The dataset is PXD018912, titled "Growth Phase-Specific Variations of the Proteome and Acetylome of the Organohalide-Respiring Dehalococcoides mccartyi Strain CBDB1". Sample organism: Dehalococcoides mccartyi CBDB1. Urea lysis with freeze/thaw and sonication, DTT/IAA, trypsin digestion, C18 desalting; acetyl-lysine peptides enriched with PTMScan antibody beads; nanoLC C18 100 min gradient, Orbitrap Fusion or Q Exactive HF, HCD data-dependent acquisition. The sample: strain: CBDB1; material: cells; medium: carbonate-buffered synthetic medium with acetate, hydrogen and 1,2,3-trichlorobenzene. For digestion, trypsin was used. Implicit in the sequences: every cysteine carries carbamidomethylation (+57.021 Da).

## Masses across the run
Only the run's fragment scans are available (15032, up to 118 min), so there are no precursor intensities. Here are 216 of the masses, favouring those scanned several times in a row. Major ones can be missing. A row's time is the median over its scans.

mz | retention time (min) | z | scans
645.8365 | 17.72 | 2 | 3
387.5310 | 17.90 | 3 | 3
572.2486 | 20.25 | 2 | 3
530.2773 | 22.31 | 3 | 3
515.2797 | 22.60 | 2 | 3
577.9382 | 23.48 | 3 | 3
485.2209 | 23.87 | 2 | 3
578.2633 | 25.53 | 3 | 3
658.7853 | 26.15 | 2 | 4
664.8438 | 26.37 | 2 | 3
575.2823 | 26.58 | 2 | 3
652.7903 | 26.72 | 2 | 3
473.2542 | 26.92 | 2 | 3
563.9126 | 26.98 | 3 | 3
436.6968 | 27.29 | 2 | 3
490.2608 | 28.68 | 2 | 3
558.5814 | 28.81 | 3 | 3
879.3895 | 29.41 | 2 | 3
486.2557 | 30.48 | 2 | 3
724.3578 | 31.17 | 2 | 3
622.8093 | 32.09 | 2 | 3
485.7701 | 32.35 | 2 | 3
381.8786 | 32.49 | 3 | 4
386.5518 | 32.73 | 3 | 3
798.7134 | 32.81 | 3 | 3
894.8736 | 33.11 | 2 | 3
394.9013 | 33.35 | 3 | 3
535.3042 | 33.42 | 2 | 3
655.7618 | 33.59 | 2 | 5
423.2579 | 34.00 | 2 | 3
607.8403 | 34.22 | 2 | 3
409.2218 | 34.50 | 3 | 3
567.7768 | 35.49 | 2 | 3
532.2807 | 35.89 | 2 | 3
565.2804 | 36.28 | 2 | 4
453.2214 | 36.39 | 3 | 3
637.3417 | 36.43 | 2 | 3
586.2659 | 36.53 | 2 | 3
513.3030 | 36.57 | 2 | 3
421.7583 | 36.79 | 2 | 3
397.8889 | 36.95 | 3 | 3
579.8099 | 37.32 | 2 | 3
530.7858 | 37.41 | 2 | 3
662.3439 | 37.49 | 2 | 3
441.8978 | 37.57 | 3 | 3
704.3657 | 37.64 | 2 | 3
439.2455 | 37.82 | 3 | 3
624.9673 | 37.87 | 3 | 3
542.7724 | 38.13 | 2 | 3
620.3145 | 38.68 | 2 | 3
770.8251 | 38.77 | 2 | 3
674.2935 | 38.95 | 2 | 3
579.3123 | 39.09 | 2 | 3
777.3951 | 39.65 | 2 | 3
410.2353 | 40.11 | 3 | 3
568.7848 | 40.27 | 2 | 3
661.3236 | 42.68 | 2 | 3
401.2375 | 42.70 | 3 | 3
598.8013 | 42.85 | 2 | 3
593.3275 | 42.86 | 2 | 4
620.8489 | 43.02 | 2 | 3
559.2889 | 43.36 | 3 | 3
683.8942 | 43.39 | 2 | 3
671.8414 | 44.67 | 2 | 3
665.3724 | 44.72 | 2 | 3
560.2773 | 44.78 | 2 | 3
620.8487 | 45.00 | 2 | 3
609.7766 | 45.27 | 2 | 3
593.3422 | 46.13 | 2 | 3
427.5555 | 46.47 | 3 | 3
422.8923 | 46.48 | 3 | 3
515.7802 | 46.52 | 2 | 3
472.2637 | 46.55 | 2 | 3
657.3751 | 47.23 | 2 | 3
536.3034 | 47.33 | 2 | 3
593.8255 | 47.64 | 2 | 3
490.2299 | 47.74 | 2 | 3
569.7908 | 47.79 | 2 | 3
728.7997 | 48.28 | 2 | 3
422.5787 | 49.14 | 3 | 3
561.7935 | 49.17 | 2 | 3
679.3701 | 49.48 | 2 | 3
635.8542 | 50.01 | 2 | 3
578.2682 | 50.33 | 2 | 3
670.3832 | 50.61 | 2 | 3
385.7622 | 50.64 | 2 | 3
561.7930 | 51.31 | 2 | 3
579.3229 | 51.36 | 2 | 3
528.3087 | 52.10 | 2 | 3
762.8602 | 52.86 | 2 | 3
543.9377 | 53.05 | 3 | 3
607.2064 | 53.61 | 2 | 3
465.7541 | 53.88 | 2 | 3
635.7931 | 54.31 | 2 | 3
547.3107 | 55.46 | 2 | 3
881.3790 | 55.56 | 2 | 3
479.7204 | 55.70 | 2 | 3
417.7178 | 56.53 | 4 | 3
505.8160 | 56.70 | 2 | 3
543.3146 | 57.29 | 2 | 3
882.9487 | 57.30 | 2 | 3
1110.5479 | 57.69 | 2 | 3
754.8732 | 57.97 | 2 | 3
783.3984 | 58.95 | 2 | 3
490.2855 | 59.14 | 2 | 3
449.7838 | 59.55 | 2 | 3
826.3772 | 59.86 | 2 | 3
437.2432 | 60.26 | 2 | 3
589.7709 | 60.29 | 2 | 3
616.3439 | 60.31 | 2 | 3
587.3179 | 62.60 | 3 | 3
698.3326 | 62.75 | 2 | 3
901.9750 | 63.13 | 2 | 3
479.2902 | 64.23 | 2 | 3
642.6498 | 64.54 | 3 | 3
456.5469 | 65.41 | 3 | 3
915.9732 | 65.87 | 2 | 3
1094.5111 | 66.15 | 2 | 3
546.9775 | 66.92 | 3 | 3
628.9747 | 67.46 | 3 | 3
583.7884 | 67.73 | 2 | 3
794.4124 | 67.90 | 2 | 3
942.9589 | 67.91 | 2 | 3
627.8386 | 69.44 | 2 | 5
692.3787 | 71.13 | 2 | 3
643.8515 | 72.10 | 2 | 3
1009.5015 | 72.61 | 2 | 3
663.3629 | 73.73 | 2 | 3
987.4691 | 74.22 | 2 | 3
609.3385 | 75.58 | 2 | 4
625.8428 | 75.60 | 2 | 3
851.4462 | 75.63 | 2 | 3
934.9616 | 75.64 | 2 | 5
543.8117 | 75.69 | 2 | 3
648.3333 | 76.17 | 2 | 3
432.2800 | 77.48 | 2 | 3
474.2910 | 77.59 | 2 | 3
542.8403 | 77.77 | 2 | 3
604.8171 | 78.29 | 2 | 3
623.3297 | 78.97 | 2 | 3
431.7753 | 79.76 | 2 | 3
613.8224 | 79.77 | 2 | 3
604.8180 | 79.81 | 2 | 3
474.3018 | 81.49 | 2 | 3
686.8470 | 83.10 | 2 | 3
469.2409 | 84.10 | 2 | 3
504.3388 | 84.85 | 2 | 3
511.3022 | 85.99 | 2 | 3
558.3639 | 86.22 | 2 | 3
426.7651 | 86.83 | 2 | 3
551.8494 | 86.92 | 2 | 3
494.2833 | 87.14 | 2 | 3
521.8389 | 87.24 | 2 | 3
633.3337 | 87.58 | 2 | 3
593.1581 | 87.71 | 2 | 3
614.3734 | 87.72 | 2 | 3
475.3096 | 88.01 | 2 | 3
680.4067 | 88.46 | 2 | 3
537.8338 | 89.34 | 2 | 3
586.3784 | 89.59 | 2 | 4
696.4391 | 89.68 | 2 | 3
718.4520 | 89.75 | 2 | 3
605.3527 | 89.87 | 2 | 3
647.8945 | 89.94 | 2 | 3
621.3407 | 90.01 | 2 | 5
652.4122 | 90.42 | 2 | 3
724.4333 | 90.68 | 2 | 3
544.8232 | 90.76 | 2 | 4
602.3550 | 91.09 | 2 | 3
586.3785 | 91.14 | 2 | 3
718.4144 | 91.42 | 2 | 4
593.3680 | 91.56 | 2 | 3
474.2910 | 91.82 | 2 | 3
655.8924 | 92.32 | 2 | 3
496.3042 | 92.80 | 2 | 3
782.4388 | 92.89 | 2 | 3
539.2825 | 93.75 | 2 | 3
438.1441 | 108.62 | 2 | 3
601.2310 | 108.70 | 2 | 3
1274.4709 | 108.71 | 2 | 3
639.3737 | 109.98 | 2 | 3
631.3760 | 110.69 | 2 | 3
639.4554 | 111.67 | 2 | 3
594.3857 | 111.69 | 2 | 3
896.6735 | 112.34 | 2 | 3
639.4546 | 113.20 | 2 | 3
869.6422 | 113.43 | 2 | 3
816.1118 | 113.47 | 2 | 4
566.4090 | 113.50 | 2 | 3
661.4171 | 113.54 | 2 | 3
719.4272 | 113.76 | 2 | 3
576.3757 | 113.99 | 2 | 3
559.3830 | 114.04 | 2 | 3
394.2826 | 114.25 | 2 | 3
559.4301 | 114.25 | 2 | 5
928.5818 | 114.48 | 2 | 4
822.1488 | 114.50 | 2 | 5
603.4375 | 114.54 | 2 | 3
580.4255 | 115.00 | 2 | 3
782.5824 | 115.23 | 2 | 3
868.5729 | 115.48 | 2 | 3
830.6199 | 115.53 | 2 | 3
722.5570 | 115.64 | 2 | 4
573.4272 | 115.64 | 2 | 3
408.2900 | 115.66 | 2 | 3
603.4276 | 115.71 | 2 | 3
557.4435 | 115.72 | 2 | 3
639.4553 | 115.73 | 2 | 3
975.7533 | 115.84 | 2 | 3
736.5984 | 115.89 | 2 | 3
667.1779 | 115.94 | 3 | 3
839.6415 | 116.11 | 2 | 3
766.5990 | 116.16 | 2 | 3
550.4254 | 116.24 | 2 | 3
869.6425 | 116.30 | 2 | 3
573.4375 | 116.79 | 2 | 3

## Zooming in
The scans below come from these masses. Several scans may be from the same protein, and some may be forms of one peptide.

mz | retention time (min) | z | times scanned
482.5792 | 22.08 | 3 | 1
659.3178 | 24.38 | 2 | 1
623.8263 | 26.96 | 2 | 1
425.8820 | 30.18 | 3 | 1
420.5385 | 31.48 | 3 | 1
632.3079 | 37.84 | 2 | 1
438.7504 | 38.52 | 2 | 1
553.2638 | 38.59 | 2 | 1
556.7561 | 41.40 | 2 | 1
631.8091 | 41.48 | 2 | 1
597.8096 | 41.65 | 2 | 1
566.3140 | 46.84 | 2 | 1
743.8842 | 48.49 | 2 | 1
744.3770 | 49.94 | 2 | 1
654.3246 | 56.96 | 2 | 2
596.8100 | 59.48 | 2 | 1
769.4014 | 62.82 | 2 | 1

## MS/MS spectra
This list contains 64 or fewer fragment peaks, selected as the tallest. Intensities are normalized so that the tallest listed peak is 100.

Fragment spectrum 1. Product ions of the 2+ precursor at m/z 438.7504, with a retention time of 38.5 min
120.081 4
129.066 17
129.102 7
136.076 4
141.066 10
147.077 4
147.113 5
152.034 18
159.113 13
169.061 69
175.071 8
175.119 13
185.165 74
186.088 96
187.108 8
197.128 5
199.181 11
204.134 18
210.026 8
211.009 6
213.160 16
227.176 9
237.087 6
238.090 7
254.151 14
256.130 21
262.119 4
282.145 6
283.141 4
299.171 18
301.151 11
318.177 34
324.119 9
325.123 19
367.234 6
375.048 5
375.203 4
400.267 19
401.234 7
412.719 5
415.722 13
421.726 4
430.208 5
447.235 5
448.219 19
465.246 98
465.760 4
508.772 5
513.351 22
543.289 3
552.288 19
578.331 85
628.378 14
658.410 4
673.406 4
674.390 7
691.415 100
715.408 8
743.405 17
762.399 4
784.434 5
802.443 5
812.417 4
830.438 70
Assignments: 120.08 = immonium F, 129.10 = y1-18, 147.11 = y1, 169.06 = b2-17, 186.09 = b2, 187.11 = y2-17, 199.18 = int LI-28, 204.13 = y2, 227.18 = int LI, 262.12 = int FN, 282.15 = b3-17, 299.17 = b3, 301.15 = y3-17, 318.18 = y3, 375.20 = int IFN, 447.24 = y4-18, 448.22 = y4-17, 465.25 = y4, 578.33 = y5, 674.39 = y6-17, 691.42 = y6, 802.44 = y7-17
Sequence: GQLIFNGK
Posterior probability: 99%

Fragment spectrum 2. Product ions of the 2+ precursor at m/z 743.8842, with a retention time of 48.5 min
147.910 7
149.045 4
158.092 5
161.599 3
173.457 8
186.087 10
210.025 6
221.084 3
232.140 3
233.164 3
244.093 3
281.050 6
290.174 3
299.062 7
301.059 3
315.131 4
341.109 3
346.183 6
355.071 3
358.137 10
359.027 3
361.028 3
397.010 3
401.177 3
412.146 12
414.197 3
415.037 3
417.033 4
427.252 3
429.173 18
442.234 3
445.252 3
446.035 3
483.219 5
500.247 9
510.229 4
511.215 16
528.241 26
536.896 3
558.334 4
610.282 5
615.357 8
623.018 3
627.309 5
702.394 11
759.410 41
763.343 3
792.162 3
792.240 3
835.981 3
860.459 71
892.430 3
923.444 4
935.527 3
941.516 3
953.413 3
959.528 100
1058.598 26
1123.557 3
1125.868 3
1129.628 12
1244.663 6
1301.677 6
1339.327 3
Assignments: 158.09 = a2, 186.09 = b2, 232.14 = y2, 244.09 = int AGD, 315.13 = int AGDA, 341.11 = b4-17, 346.18 = y3, 358.14 = b4, 401.18 = a5, 412.15 = b5-17, 429.17 = b5, 445.25 = y4, 500.25 = a6, 510.23 = b6-18, 511.22 = b6-17, 528.24 = b6, 558.33 = y5, 610.28 = b7-17, 615.36 = y6, 627.31 = b7, 702.39 = y7, 759.41 = y8, 860.46 = y9, 941.52 = y10-18, 959.53 = y10, 1058.60 = y11, 1129.63 = y12, 1244.66 = y13, 1301.68 = y14
Sequence: NAGDAVVTGSGLVNGR
Posterior probability: 99%

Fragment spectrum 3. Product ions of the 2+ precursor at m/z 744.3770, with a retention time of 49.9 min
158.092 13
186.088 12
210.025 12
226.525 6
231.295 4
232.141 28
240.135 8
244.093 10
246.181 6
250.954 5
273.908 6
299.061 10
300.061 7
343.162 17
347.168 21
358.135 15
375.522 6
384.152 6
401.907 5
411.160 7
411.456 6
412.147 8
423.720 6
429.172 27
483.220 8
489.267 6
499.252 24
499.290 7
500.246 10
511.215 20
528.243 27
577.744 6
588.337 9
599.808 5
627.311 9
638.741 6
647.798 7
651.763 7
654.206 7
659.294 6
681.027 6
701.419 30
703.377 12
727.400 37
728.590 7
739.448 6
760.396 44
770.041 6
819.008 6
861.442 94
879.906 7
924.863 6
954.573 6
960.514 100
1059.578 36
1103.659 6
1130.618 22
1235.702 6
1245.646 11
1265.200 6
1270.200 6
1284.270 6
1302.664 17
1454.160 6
Relative to scan 2, the neutral mass is about 0.99 Da heavier. Recurring here: scan 2's b2, b4, b5, b6, b7 and y2. Moved by the same mass: that scan's y3 to 347.17, y7 to 703.38, y8 to 760.40, y9 to 861.44, y10 to 960.51.
Assignments: 158.09 = a2, 186.09 = b2, 232.14 = y2, 244.09 = int AGD, 343.16 = int GDAV, 347.17 = y3, 358.14 = b4, 411.16 = b5-18, 412.15 = b5-17, 429.17 = b5, 500.25 = a6, 511.22 = b6-17, 528.24 = b6, 627.31 = b7, 703.38 = y7, 760.40 = y8, 861.44 = y9, 960.51 = y10, 1059.58 = y11, 1130.62 = y12, 1245.65 = y13, 1302.66 = y14
Sequence: NAGDAVVTGSGLVN[+0.9840]GR
Posterior probability: 99%

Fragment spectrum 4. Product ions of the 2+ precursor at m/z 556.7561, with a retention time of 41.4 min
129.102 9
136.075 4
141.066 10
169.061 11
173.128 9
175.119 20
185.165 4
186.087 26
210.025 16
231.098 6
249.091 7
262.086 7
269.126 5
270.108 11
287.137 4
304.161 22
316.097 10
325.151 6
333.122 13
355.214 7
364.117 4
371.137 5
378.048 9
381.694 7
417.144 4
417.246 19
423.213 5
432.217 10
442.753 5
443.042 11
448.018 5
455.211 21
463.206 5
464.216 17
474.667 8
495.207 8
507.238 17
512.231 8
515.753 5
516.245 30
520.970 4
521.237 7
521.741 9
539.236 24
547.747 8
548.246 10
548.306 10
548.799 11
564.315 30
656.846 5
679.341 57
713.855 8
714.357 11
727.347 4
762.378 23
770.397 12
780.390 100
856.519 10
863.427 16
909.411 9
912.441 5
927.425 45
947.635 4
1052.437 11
Assignments: 169.06 = b2-17, 175.12 = y1, 186.09 = b2, 249.09 = int M[+15.9949]T, 262.09 = int NM[+15.9949], 269.13 = b3-64, 287.14 = y2-17, 304.16 = y2, 316.10 = b3-17, 333.12 = b3, 364.12 = int M[+15.9949]TD, 381.69 = y6-18^2, 417.14 = b4-17, 417.25 = y3, 432.22 = y7-64^2, 455.21 = y7-18^2, 464.22 = y7^2, 512.23 = y8-18^2, 521.24 = y8^2, 547.75 = precursor-18^2, 548.25 = precursor-17^2, 564.32 = y4, 679.34 = y5, 762.38 = y6-18, 780.39 = y6, 863.43 = y7-64, 909.41 = y7-18, 927.43 = y7
Sequence: ANM[+15.9949]TDFLER
Posterior probability: 99%

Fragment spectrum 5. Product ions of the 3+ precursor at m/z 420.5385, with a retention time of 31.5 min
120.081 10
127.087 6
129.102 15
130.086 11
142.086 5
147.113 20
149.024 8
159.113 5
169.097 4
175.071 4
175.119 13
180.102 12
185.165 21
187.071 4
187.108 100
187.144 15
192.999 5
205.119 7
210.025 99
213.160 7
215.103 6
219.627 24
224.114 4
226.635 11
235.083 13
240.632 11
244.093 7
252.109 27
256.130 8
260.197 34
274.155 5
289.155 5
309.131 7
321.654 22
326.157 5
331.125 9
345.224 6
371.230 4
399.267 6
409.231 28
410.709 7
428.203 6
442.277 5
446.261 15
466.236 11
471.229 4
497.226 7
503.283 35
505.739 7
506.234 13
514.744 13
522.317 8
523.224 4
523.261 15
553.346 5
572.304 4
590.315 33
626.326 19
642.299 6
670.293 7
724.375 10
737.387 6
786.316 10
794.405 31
Assignments: 120.08 = immonium F, 129.10 = y1-18, 130.09 = y1-17, 147.11 = y1, 187.07 = int GE, 187.11 = a2, 215.10 = b2, 224.11 = int NH-28, 244.09 = int GGE, 252.11 = int NH, 260.20 = y2, 309.13 = int NHG, 331.13 = int SGGE, 371.23 = y3-18, 446.26 = y4, 466.24 = y9^2, 503.28 = y5, 514.74 = y10-17^2, 523.22 = b5, 523.26 = y10^2, 572.30 = y6-18, 590.32 = y6, 642.30 = a6, 670.29 = b6, 737.39 = y7, 794.41 = y8
Sequence: DVNHGFSGGEIK
Posterior probability: 99%

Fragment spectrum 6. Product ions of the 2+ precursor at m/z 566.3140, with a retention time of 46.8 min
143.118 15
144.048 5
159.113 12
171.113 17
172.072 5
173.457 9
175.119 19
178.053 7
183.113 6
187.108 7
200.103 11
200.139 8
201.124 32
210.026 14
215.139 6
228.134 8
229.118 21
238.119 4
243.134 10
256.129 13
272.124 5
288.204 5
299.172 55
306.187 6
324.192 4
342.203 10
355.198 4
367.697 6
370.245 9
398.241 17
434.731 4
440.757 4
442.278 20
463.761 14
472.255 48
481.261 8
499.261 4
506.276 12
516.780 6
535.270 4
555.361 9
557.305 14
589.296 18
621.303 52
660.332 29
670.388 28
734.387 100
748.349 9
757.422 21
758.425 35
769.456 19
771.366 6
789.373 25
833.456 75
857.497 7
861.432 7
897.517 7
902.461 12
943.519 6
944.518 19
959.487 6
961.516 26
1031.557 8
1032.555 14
Assignments: 143.12 = a2, 171.11 = b2, 175.12 = y1, 200.10 = int AQ, 200.14 = int QV-28, 201.12 = int ID-28, 228.13 = int QV, 229.12 = int ID, 288.20 = y2, 299.17 = b3, 367.70 = y6^2, 370.25 = a4, 398.24 = b4, 442.28 = y4-64, 472.26 = y8-18^2, 481.26 = y8^2, 506.28 = y4, 516.78 = y9^2, 557.31 = precursor-18^2, 621.30 = y5, 670.39 = y6-64, 734.39 = y6, 769.46 = y7-64, 833.46 = y7, 897.52 = y8-64, 961.52 = y8, 1032.56 = y9
Sequence: VAQVIDM[+15.9949]AIR
Posterior probability: 99%

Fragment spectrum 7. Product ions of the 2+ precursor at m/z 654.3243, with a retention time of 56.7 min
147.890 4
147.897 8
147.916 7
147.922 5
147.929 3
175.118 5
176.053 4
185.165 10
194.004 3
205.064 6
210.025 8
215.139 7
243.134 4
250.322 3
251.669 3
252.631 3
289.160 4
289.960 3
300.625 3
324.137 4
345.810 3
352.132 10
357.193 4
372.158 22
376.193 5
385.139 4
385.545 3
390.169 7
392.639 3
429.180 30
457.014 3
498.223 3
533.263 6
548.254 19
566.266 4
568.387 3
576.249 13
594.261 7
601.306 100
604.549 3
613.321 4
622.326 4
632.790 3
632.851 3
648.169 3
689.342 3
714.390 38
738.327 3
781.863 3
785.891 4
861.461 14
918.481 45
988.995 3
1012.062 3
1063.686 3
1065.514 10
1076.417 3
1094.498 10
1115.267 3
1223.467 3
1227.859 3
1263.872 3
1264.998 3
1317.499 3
Assignments: 175.12 = y1, 205.06 = int M[+15.9949]G, 215.14 = a2, 243.13 = b2, 289.16 = y2, 352.13 = int M[+15.9949]GF, 372.16 = b3-18, 376.19 = y3, 390.17 = b3, 429.18 = b4-18, 533.26 = y9^2, 566.27 = a5, 576.25 = b5-18, 594.26 = b5, 601.31 = y5, 622.33 = precursor-64^2, 689.34 = b6-18, 714.39 = y6, 861.46 = y7, 918.48 = y8, 1065.51 = y9
Sequence: ELM[+15.9949]GFLPQSNR
Posterior probability: 99%

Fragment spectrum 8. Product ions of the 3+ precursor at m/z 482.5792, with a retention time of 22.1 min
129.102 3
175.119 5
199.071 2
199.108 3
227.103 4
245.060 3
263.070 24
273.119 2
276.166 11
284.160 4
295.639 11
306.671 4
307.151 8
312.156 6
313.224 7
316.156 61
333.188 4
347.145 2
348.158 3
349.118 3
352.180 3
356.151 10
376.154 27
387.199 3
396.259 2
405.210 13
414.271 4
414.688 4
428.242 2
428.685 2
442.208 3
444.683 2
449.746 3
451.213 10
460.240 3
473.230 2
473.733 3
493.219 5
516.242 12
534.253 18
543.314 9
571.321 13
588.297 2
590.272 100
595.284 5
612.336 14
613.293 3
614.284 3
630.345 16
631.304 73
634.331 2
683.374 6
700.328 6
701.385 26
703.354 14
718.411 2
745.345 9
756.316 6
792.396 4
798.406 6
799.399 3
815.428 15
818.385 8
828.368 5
Assignments: 175.12 = y1, 199.11 = int PE-28, 227.10 = int PE, 273.12 = int SAN, 276.17 = y2, 306.67 = b6-18^2, 307.15 = y5-18^2, 313.22 = b3, 316.16 = y5^2, 387.20 = y3-18, 396.26 = b4-18, 405.21 = y3, 414.27 = b4, 516.24 = y4-18, 534.25 = y4, 543.31 = b5, 612.34 = b6-18, 613.29 = y5-18, 614.28 = y5-17, 630.35 = b6, 631.30 = y5, 683.37 = b7-18, 701.39 = b7, 745.35 = y6, 798.41 = b8-17, 815.43 = b8
Sequence: KAITESANPEETR
Posterior probability: 99%

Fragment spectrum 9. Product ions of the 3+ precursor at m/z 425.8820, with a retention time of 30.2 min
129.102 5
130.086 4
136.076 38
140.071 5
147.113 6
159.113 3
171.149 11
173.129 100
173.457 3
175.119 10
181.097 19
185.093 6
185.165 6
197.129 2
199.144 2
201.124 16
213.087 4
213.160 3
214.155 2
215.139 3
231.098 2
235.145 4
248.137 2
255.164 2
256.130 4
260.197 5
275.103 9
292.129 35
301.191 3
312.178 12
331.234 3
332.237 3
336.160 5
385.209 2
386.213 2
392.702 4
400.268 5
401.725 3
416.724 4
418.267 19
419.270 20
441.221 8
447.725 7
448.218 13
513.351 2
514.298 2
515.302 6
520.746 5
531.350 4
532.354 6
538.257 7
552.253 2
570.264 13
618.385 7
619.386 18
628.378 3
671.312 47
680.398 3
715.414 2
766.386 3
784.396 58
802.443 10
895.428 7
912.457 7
Assignments: 136.08 = immonium Y, 173.13 = a2, 175.12 = y1, 197.13 = int IT-18, 201.12 = b2, 213.09 = int TE-18, 215.14 = int IT, 231.10 = int TE, 292.13 = int YQ, 312.18 = y2, 336.16 = y5^2, 392.70 = y6^2, 441.22 = y3, 447.73 = y7-18^2, 448.22 = y7-17^2, 552.25 = y4-18, 570.26 = y4, 671.31 = y5, 766.39 = y6-18, 784.40 = y6, 895.43 = y7-17, 912.46 = y7
Sequence: TVYQITEEHR
Posterior probability: 99%

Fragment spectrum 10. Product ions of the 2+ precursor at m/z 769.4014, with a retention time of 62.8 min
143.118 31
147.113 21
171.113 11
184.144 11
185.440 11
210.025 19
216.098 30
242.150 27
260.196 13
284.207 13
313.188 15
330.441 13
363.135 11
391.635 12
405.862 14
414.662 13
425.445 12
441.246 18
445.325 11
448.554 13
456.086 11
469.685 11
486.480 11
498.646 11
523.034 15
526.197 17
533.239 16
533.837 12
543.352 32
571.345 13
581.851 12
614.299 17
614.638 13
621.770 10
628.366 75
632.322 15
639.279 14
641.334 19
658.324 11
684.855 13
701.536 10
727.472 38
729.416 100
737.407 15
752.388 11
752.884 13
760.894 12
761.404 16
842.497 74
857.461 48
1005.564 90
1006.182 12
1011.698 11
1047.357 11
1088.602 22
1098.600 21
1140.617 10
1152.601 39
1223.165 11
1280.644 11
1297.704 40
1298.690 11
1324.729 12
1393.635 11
Assignments: 143.12 = a2, 147.11 = y1, 171.11 = b2, 260.20 = y2, 363.14 = int SQM[+15.9949], 526.20 = int SQM[+15.9949]Y, 533.24 = b5, 571.35 = y5, 628.37 = y6, 632.32 = y11-17^2, 729.42 = y7, 760.89 = precursor-17^2, 842.50 = y8, 1005.56 = y9, 1088.60 = y10-64, 1152.60 = y10, 1280.64 = y11
Sequence: GISQM[+15.9949]YITGPDVIK
Posterior probability: 99%

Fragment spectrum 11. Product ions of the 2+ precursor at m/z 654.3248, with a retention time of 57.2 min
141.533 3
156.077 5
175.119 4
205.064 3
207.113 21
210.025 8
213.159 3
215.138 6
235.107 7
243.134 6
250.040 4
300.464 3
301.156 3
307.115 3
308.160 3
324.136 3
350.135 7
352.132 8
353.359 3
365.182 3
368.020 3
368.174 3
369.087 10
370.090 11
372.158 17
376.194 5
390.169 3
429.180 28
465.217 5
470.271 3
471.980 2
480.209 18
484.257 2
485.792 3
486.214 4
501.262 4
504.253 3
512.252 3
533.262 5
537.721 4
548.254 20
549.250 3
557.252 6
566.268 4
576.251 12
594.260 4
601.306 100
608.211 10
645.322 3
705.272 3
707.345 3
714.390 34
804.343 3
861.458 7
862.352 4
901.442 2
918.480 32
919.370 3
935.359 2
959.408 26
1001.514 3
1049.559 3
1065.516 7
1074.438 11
The same precursor as scan 7. Recurring here: that scan's y1, y3, y5, y6, y7, y8, y9 and y9^2.
Assignments: 175.12 = y1, 205.06 = int M[+15.9949]G, 215.14 = a2, 243.13 = b2, 301.16 = y5^2, 352.13 = int M[+15.9949]GF, 372.16 = b3-18, 376.19 = y3, 390.17 = b3, 429.18 = b4-18, 465.22 = int LM[+15.9949]GF, 501.26 = y9-64^2, 504.25 = y4, 533.26 = y9^2, 566.27 = a5, 576.25 = b5-18, 594.26 = b5, 601.31 = y5, 645.32 = precursor-18^2, 707.35 = b6, 714.39 = y6, 861.46 = y7, 918.48 = y8, 1001.51 = y9-64, 1065.52 = y9
Sequence: ELM[+15.9949]GFLPQSNR
Posterior probability: 99%

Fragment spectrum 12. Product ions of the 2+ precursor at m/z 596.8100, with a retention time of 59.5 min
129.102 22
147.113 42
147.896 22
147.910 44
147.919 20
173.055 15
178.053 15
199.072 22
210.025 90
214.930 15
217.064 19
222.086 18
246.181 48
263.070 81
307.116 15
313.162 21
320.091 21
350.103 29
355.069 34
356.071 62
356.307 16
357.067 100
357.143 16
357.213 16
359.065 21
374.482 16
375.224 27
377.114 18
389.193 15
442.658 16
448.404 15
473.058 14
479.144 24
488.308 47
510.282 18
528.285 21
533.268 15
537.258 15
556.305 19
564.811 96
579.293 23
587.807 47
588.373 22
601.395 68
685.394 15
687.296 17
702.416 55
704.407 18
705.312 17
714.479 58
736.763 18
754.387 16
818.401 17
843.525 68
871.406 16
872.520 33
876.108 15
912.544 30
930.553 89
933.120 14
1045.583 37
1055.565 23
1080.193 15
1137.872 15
Assignments: 129.10 = y1-18, 147.11 = y1, 199.07 = b2-64, 246.18 = y2, 263.07 = b2, 350.10 = b3, 357.21 = y3-18, 375.22 = y3, 479.14 = b4, 488.31 = y4, 564.81 = precursor-64^2, 587.81 = precursor-18^2, 601.40 = y5, 687.30 = b6-18, 705.31 = b6, 714.48 = y6, 818.40 = b7, 843.53 = y7, 912.54 = y8-18, 930.55 = y8, 1045.58 = y9
Sequence: M[+15.9949]DSEILLEVK
Posterior probability: 99%

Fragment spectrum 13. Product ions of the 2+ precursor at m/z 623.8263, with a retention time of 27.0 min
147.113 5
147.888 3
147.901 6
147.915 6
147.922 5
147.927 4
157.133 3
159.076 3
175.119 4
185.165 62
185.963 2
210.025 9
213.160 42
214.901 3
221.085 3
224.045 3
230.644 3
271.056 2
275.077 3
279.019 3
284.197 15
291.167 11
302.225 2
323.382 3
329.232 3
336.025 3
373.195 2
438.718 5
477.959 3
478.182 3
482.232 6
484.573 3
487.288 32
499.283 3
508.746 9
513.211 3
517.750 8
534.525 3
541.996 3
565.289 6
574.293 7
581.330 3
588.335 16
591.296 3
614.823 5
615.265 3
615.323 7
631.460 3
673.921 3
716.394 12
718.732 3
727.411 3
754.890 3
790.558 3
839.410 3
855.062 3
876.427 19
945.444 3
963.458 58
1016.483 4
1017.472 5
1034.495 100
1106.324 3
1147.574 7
Assignments: 147.11 = y1, 159.08 = int AS, 185.17 = a2, 213.16 = b2, 284.20 = b3, 291.17 = y3, 438.72 = y8^2, 482.23 = y9^2, 487.29 = y5, 508.75 = y10-18^2, 517.75 = y10^2, 565.29 = y11-18^2, 574.29 = y11^2, 588.34 = y6, 614.82 = precursor-18^2, 615.32 = precursor-18^2 isotope, 716.39 = y7, 839.41 = b8-18, 876.43 = y8, 945.44 = y9-18, 963.46 = y9, 1016.48 = y10-18, 1017.47 = y10-17, 1034.50 = y10, 1147.57 = y11
Sequence: VLASCQTPVGSK
Posterior probability: 99%

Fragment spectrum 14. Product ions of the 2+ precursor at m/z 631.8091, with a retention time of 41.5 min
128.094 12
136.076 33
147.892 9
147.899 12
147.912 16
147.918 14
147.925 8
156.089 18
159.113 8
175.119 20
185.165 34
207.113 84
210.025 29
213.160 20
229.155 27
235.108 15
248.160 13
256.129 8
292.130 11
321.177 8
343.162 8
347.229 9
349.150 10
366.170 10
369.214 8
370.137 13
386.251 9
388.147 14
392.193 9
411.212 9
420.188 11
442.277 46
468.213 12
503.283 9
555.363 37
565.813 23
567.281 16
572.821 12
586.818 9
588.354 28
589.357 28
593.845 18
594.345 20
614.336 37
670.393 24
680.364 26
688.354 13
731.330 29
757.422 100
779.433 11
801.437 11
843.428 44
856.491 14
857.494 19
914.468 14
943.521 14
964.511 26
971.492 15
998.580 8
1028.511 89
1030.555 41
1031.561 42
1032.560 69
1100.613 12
Assignments: 136.08 = immonium Y, 207.11 = a2, 235.11 = b2, 292.13 = b3, 321.18 = y3, 349.15 = b4, 392.19 = a5, 420.19 = b5, 468.21 = y4, 503.28 = y5-64, 567.28 = y5, 680.36 = y6, 779.43 = y7-64, 843.43 = y7, 914.47 = y8, 964.51 = y10-64, 971.49 = y9, 1028.51 = y10
Sequence: AYGGAYIVM[+15.9949]SSK
Posterior probability: 99%

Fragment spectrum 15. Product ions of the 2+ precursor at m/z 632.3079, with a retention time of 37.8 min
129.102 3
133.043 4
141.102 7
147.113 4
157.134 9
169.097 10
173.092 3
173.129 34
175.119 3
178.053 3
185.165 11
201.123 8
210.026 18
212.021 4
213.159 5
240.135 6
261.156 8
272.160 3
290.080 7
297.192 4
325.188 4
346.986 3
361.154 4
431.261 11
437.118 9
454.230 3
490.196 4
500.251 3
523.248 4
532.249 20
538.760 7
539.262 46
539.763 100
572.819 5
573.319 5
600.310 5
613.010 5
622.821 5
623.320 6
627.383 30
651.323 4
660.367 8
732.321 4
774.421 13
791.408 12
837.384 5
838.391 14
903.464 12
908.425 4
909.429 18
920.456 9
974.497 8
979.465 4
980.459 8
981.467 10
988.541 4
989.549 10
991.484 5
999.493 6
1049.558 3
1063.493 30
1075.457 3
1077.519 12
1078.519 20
Assignments: 129.10 = y1-18, 133.04 = immonium C(cam), 147.11 = y1, 173.13 = a2, 201.12 = b2, 261.16 = y2, 361.15 = b3, 431.26 = y4, 437.12 = int CEM[+15.9949], 490.20 = b4, 500.25 = y9-64^2, 523.25 = y9-18^2, 532.25 = y9^2, 600.31 = precursor-64^2, 627.38 = y6, 774.42 = y7, 903.46 = y8, 1063.49 = y9
Sequence: SICEM[+15.9949]PVGLNK
Posterior probability: 99%
Likely co-fragmented peptide: AIPAAGEQFNSR, charge 2, m/z 630.82; its peaks: 175.12 = y1, 651.32 = y5, 837.38 = y7, 908.43 = y8, 979.47 = y9, 999.49 = b10

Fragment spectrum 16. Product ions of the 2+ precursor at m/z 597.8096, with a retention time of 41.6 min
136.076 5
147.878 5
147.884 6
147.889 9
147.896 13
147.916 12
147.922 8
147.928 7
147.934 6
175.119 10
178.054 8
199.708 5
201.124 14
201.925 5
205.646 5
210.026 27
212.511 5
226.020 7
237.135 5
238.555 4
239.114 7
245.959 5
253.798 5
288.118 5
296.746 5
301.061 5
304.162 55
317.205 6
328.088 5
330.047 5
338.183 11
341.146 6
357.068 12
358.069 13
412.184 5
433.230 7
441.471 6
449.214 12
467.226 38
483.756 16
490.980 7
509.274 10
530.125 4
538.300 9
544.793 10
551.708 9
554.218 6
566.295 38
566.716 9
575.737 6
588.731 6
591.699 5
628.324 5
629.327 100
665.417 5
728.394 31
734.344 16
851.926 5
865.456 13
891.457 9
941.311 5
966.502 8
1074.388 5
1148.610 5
Assignments: 175.12 = y1, 201.12 = a2, 237.14 = int HV, 239.11 = int TH, 304.16 = y2, 338.18 = int THV, 433.23 = y7^2, 449.21 = b4-18, 467.23 = b4, 483.76 = y8^2, 538.30 = a5, 566.30 = b5, 629.33 = y5, 728.39 = y6, 865.46 = y7, 891.46 = b8, 966.50 = y8
Sequence: DITHVPLDER
Posterior probability: 65%
Could also be: DITHVPIDER, probability 35%

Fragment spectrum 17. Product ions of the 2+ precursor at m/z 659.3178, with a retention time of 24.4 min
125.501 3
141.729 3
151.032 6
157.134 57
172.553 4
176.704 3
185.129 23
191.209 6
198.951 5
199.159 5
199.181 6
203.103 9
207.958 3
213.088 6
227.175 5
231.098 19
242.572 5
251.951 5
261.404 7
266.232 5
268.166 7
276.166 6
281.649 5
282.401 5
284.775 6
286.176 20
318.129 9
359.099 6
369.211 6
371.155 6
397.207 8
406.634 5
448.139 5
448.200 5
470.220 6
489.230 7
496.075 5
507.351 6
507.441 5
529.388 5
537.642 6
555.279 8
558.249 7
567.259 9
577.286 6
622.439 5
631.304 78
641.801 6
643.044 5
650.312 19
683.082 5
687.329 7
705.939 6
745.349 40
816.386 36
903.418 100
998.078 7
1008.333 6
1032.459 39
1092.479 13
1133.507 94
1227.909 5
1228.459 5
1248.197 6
Relative to scan 8, the neutral mass is about 128.09 Da lighter. Shared peaks include scan 8's y2, y5 and y6. Shifted by that mass: scan 8's b3 to 185.13 (b2 here), b4 to 286.18 (b3 here), b8 to 687.33 (b7 here).
Assignments: 157.13 = a2, 185.13 = b2, 203.10 = int TE-28, 213.09 = int TE-18, 231.10 = int TE, 268.17 = b3-18, 276.17 = y2, 286.18 = b3, 318.13 = int TES, 397.21 = b4-18, 555.28 = b6-18, 558.25 = y10-18^2, 567.26 = y10^2, 631.30 = y5, 650.31 = precursor-18^2, 687.33 = b7, 745.35 = y6, 816.39 = y7, 903.42 = y8, 1032.46 = y9, 1133.51 = y10
Sequence: AITESANPEETR
Posterior probability: 99%

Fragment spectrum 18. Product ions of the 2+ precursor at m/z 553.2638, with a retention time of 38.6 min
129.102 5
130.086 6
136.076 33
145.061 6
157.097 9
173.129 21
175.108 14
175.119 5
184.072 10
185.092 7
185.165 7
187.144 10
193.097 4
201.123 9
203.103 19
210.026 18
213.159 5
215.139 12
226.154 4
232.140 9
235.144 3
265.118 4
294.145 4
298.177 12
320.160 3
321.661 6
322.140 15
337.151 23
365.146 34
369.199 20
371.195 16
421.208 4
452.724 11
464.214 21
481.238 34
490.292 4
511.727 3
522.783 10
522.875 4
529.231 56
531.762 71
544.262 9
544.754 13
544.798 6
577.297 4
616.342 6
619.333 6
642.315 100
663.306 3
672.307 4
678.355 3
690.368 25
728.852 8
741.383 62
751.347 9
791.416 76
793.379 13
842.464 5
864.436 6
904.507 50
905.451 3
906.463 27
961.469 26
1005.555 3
Assignments: 136.08 = immonium Y, 145.06 = b1, 175.12 = y1, 184.07 = b2-18, 185.17 = int VL-28, 213.16 = int VL, 232.14 = y2, 265.12 = y4^2, 320.16 = int GYV, 321.66 = y5^2, 337.15 = a3, 365.15 = b3, 369.20 = y3, 371.20 = y6^2, 452.72 = y7^2, 464.21 = b4, 481.24 = y8^2, 529.23 = y4, 544.26 = precursor-18^2, 544.75 = precursor-17^2, 577.30 = b5, 642.32 = y5, 741.38 = y6, 961.47 = y8
Sequence: [+43.0058]-TGYVLCHGR
Posterior probability: 90%

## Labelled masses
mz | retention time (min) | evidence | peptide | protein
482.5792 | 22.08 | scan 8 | KAITESANPEETR | cbdbA404
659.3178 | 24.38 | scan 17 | AITESANPEETR | cbdbA404
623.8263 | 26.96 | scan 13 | VLASCQTPVGSK | cbdbA918
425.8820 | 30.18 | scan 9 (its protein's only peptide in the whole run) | TVYQITEEHR | Transcriptional regulator, MarR family (A0A916NZJ0) (rests on one peptide)
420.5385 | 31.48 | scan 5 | DVNHGFSGGEIK | sufC
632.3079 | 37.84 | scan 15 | SICEM[+15.9949]PVGLNK | cbdbA918
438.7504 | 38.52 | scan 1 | GQLIFNGK | sufC
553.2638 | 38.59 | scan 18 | [+43.0058]-TGYVLCHGR | sufC
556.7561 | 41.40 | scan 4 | ANM[+15.9949]TDFLER | sufC
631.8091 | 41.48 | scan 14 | AYGGAYIVM[+15.9949]SSK | cbdbA404
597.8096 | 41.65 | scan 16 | DITHVPLDER (I or L uncertain) | sufC
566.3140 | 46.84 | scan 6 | VAQVIDM[+15.9949]AIR | cbdbA404
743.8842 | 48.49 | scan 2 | NAGDAVVTGSGLVNGR | cbdbA404
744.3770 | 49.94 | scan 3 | NAGDAVVTGSGLVN[+0.9840]GR | cbdbA404
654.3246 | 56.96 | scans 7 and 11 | ELM[+15.9949]GFLPQSNR | cbdbA404
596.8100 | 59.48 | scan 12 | M[+15.9949]DSEILLEVK | sufC
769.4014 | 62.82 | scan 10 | GISQM[+15.9949]YITGPDVIK | cbdbA404

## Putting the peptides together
- Scans 1, 4, 5, 12, 16 and 18: 6 peptides of Iron-regulated ABC transporter, atp-binding protein, SufC (sufC, A0A916KMC0). These scans cover residues 1-10, 63-80, 124-144 and 214-222 of its 251 residues.
- Scans 2, 3, 6, 7, 8, 10, 11, 14 and 17: 7 peptides of Acyl CoA biotin-dependant carboxyltransferase (cbdbA404, A0A916KLX7). These scans cover residues 71-86, 110-119, 188-201, 242-252, 403-414 and 444-456 of its 516 residues.
- Scans 13 and 15: 2 peptides of DUF128 domain-containing protein (cbdbA918, A0A916KML3). These scans cover residues 29-40 and 291-301 of its 350 residues.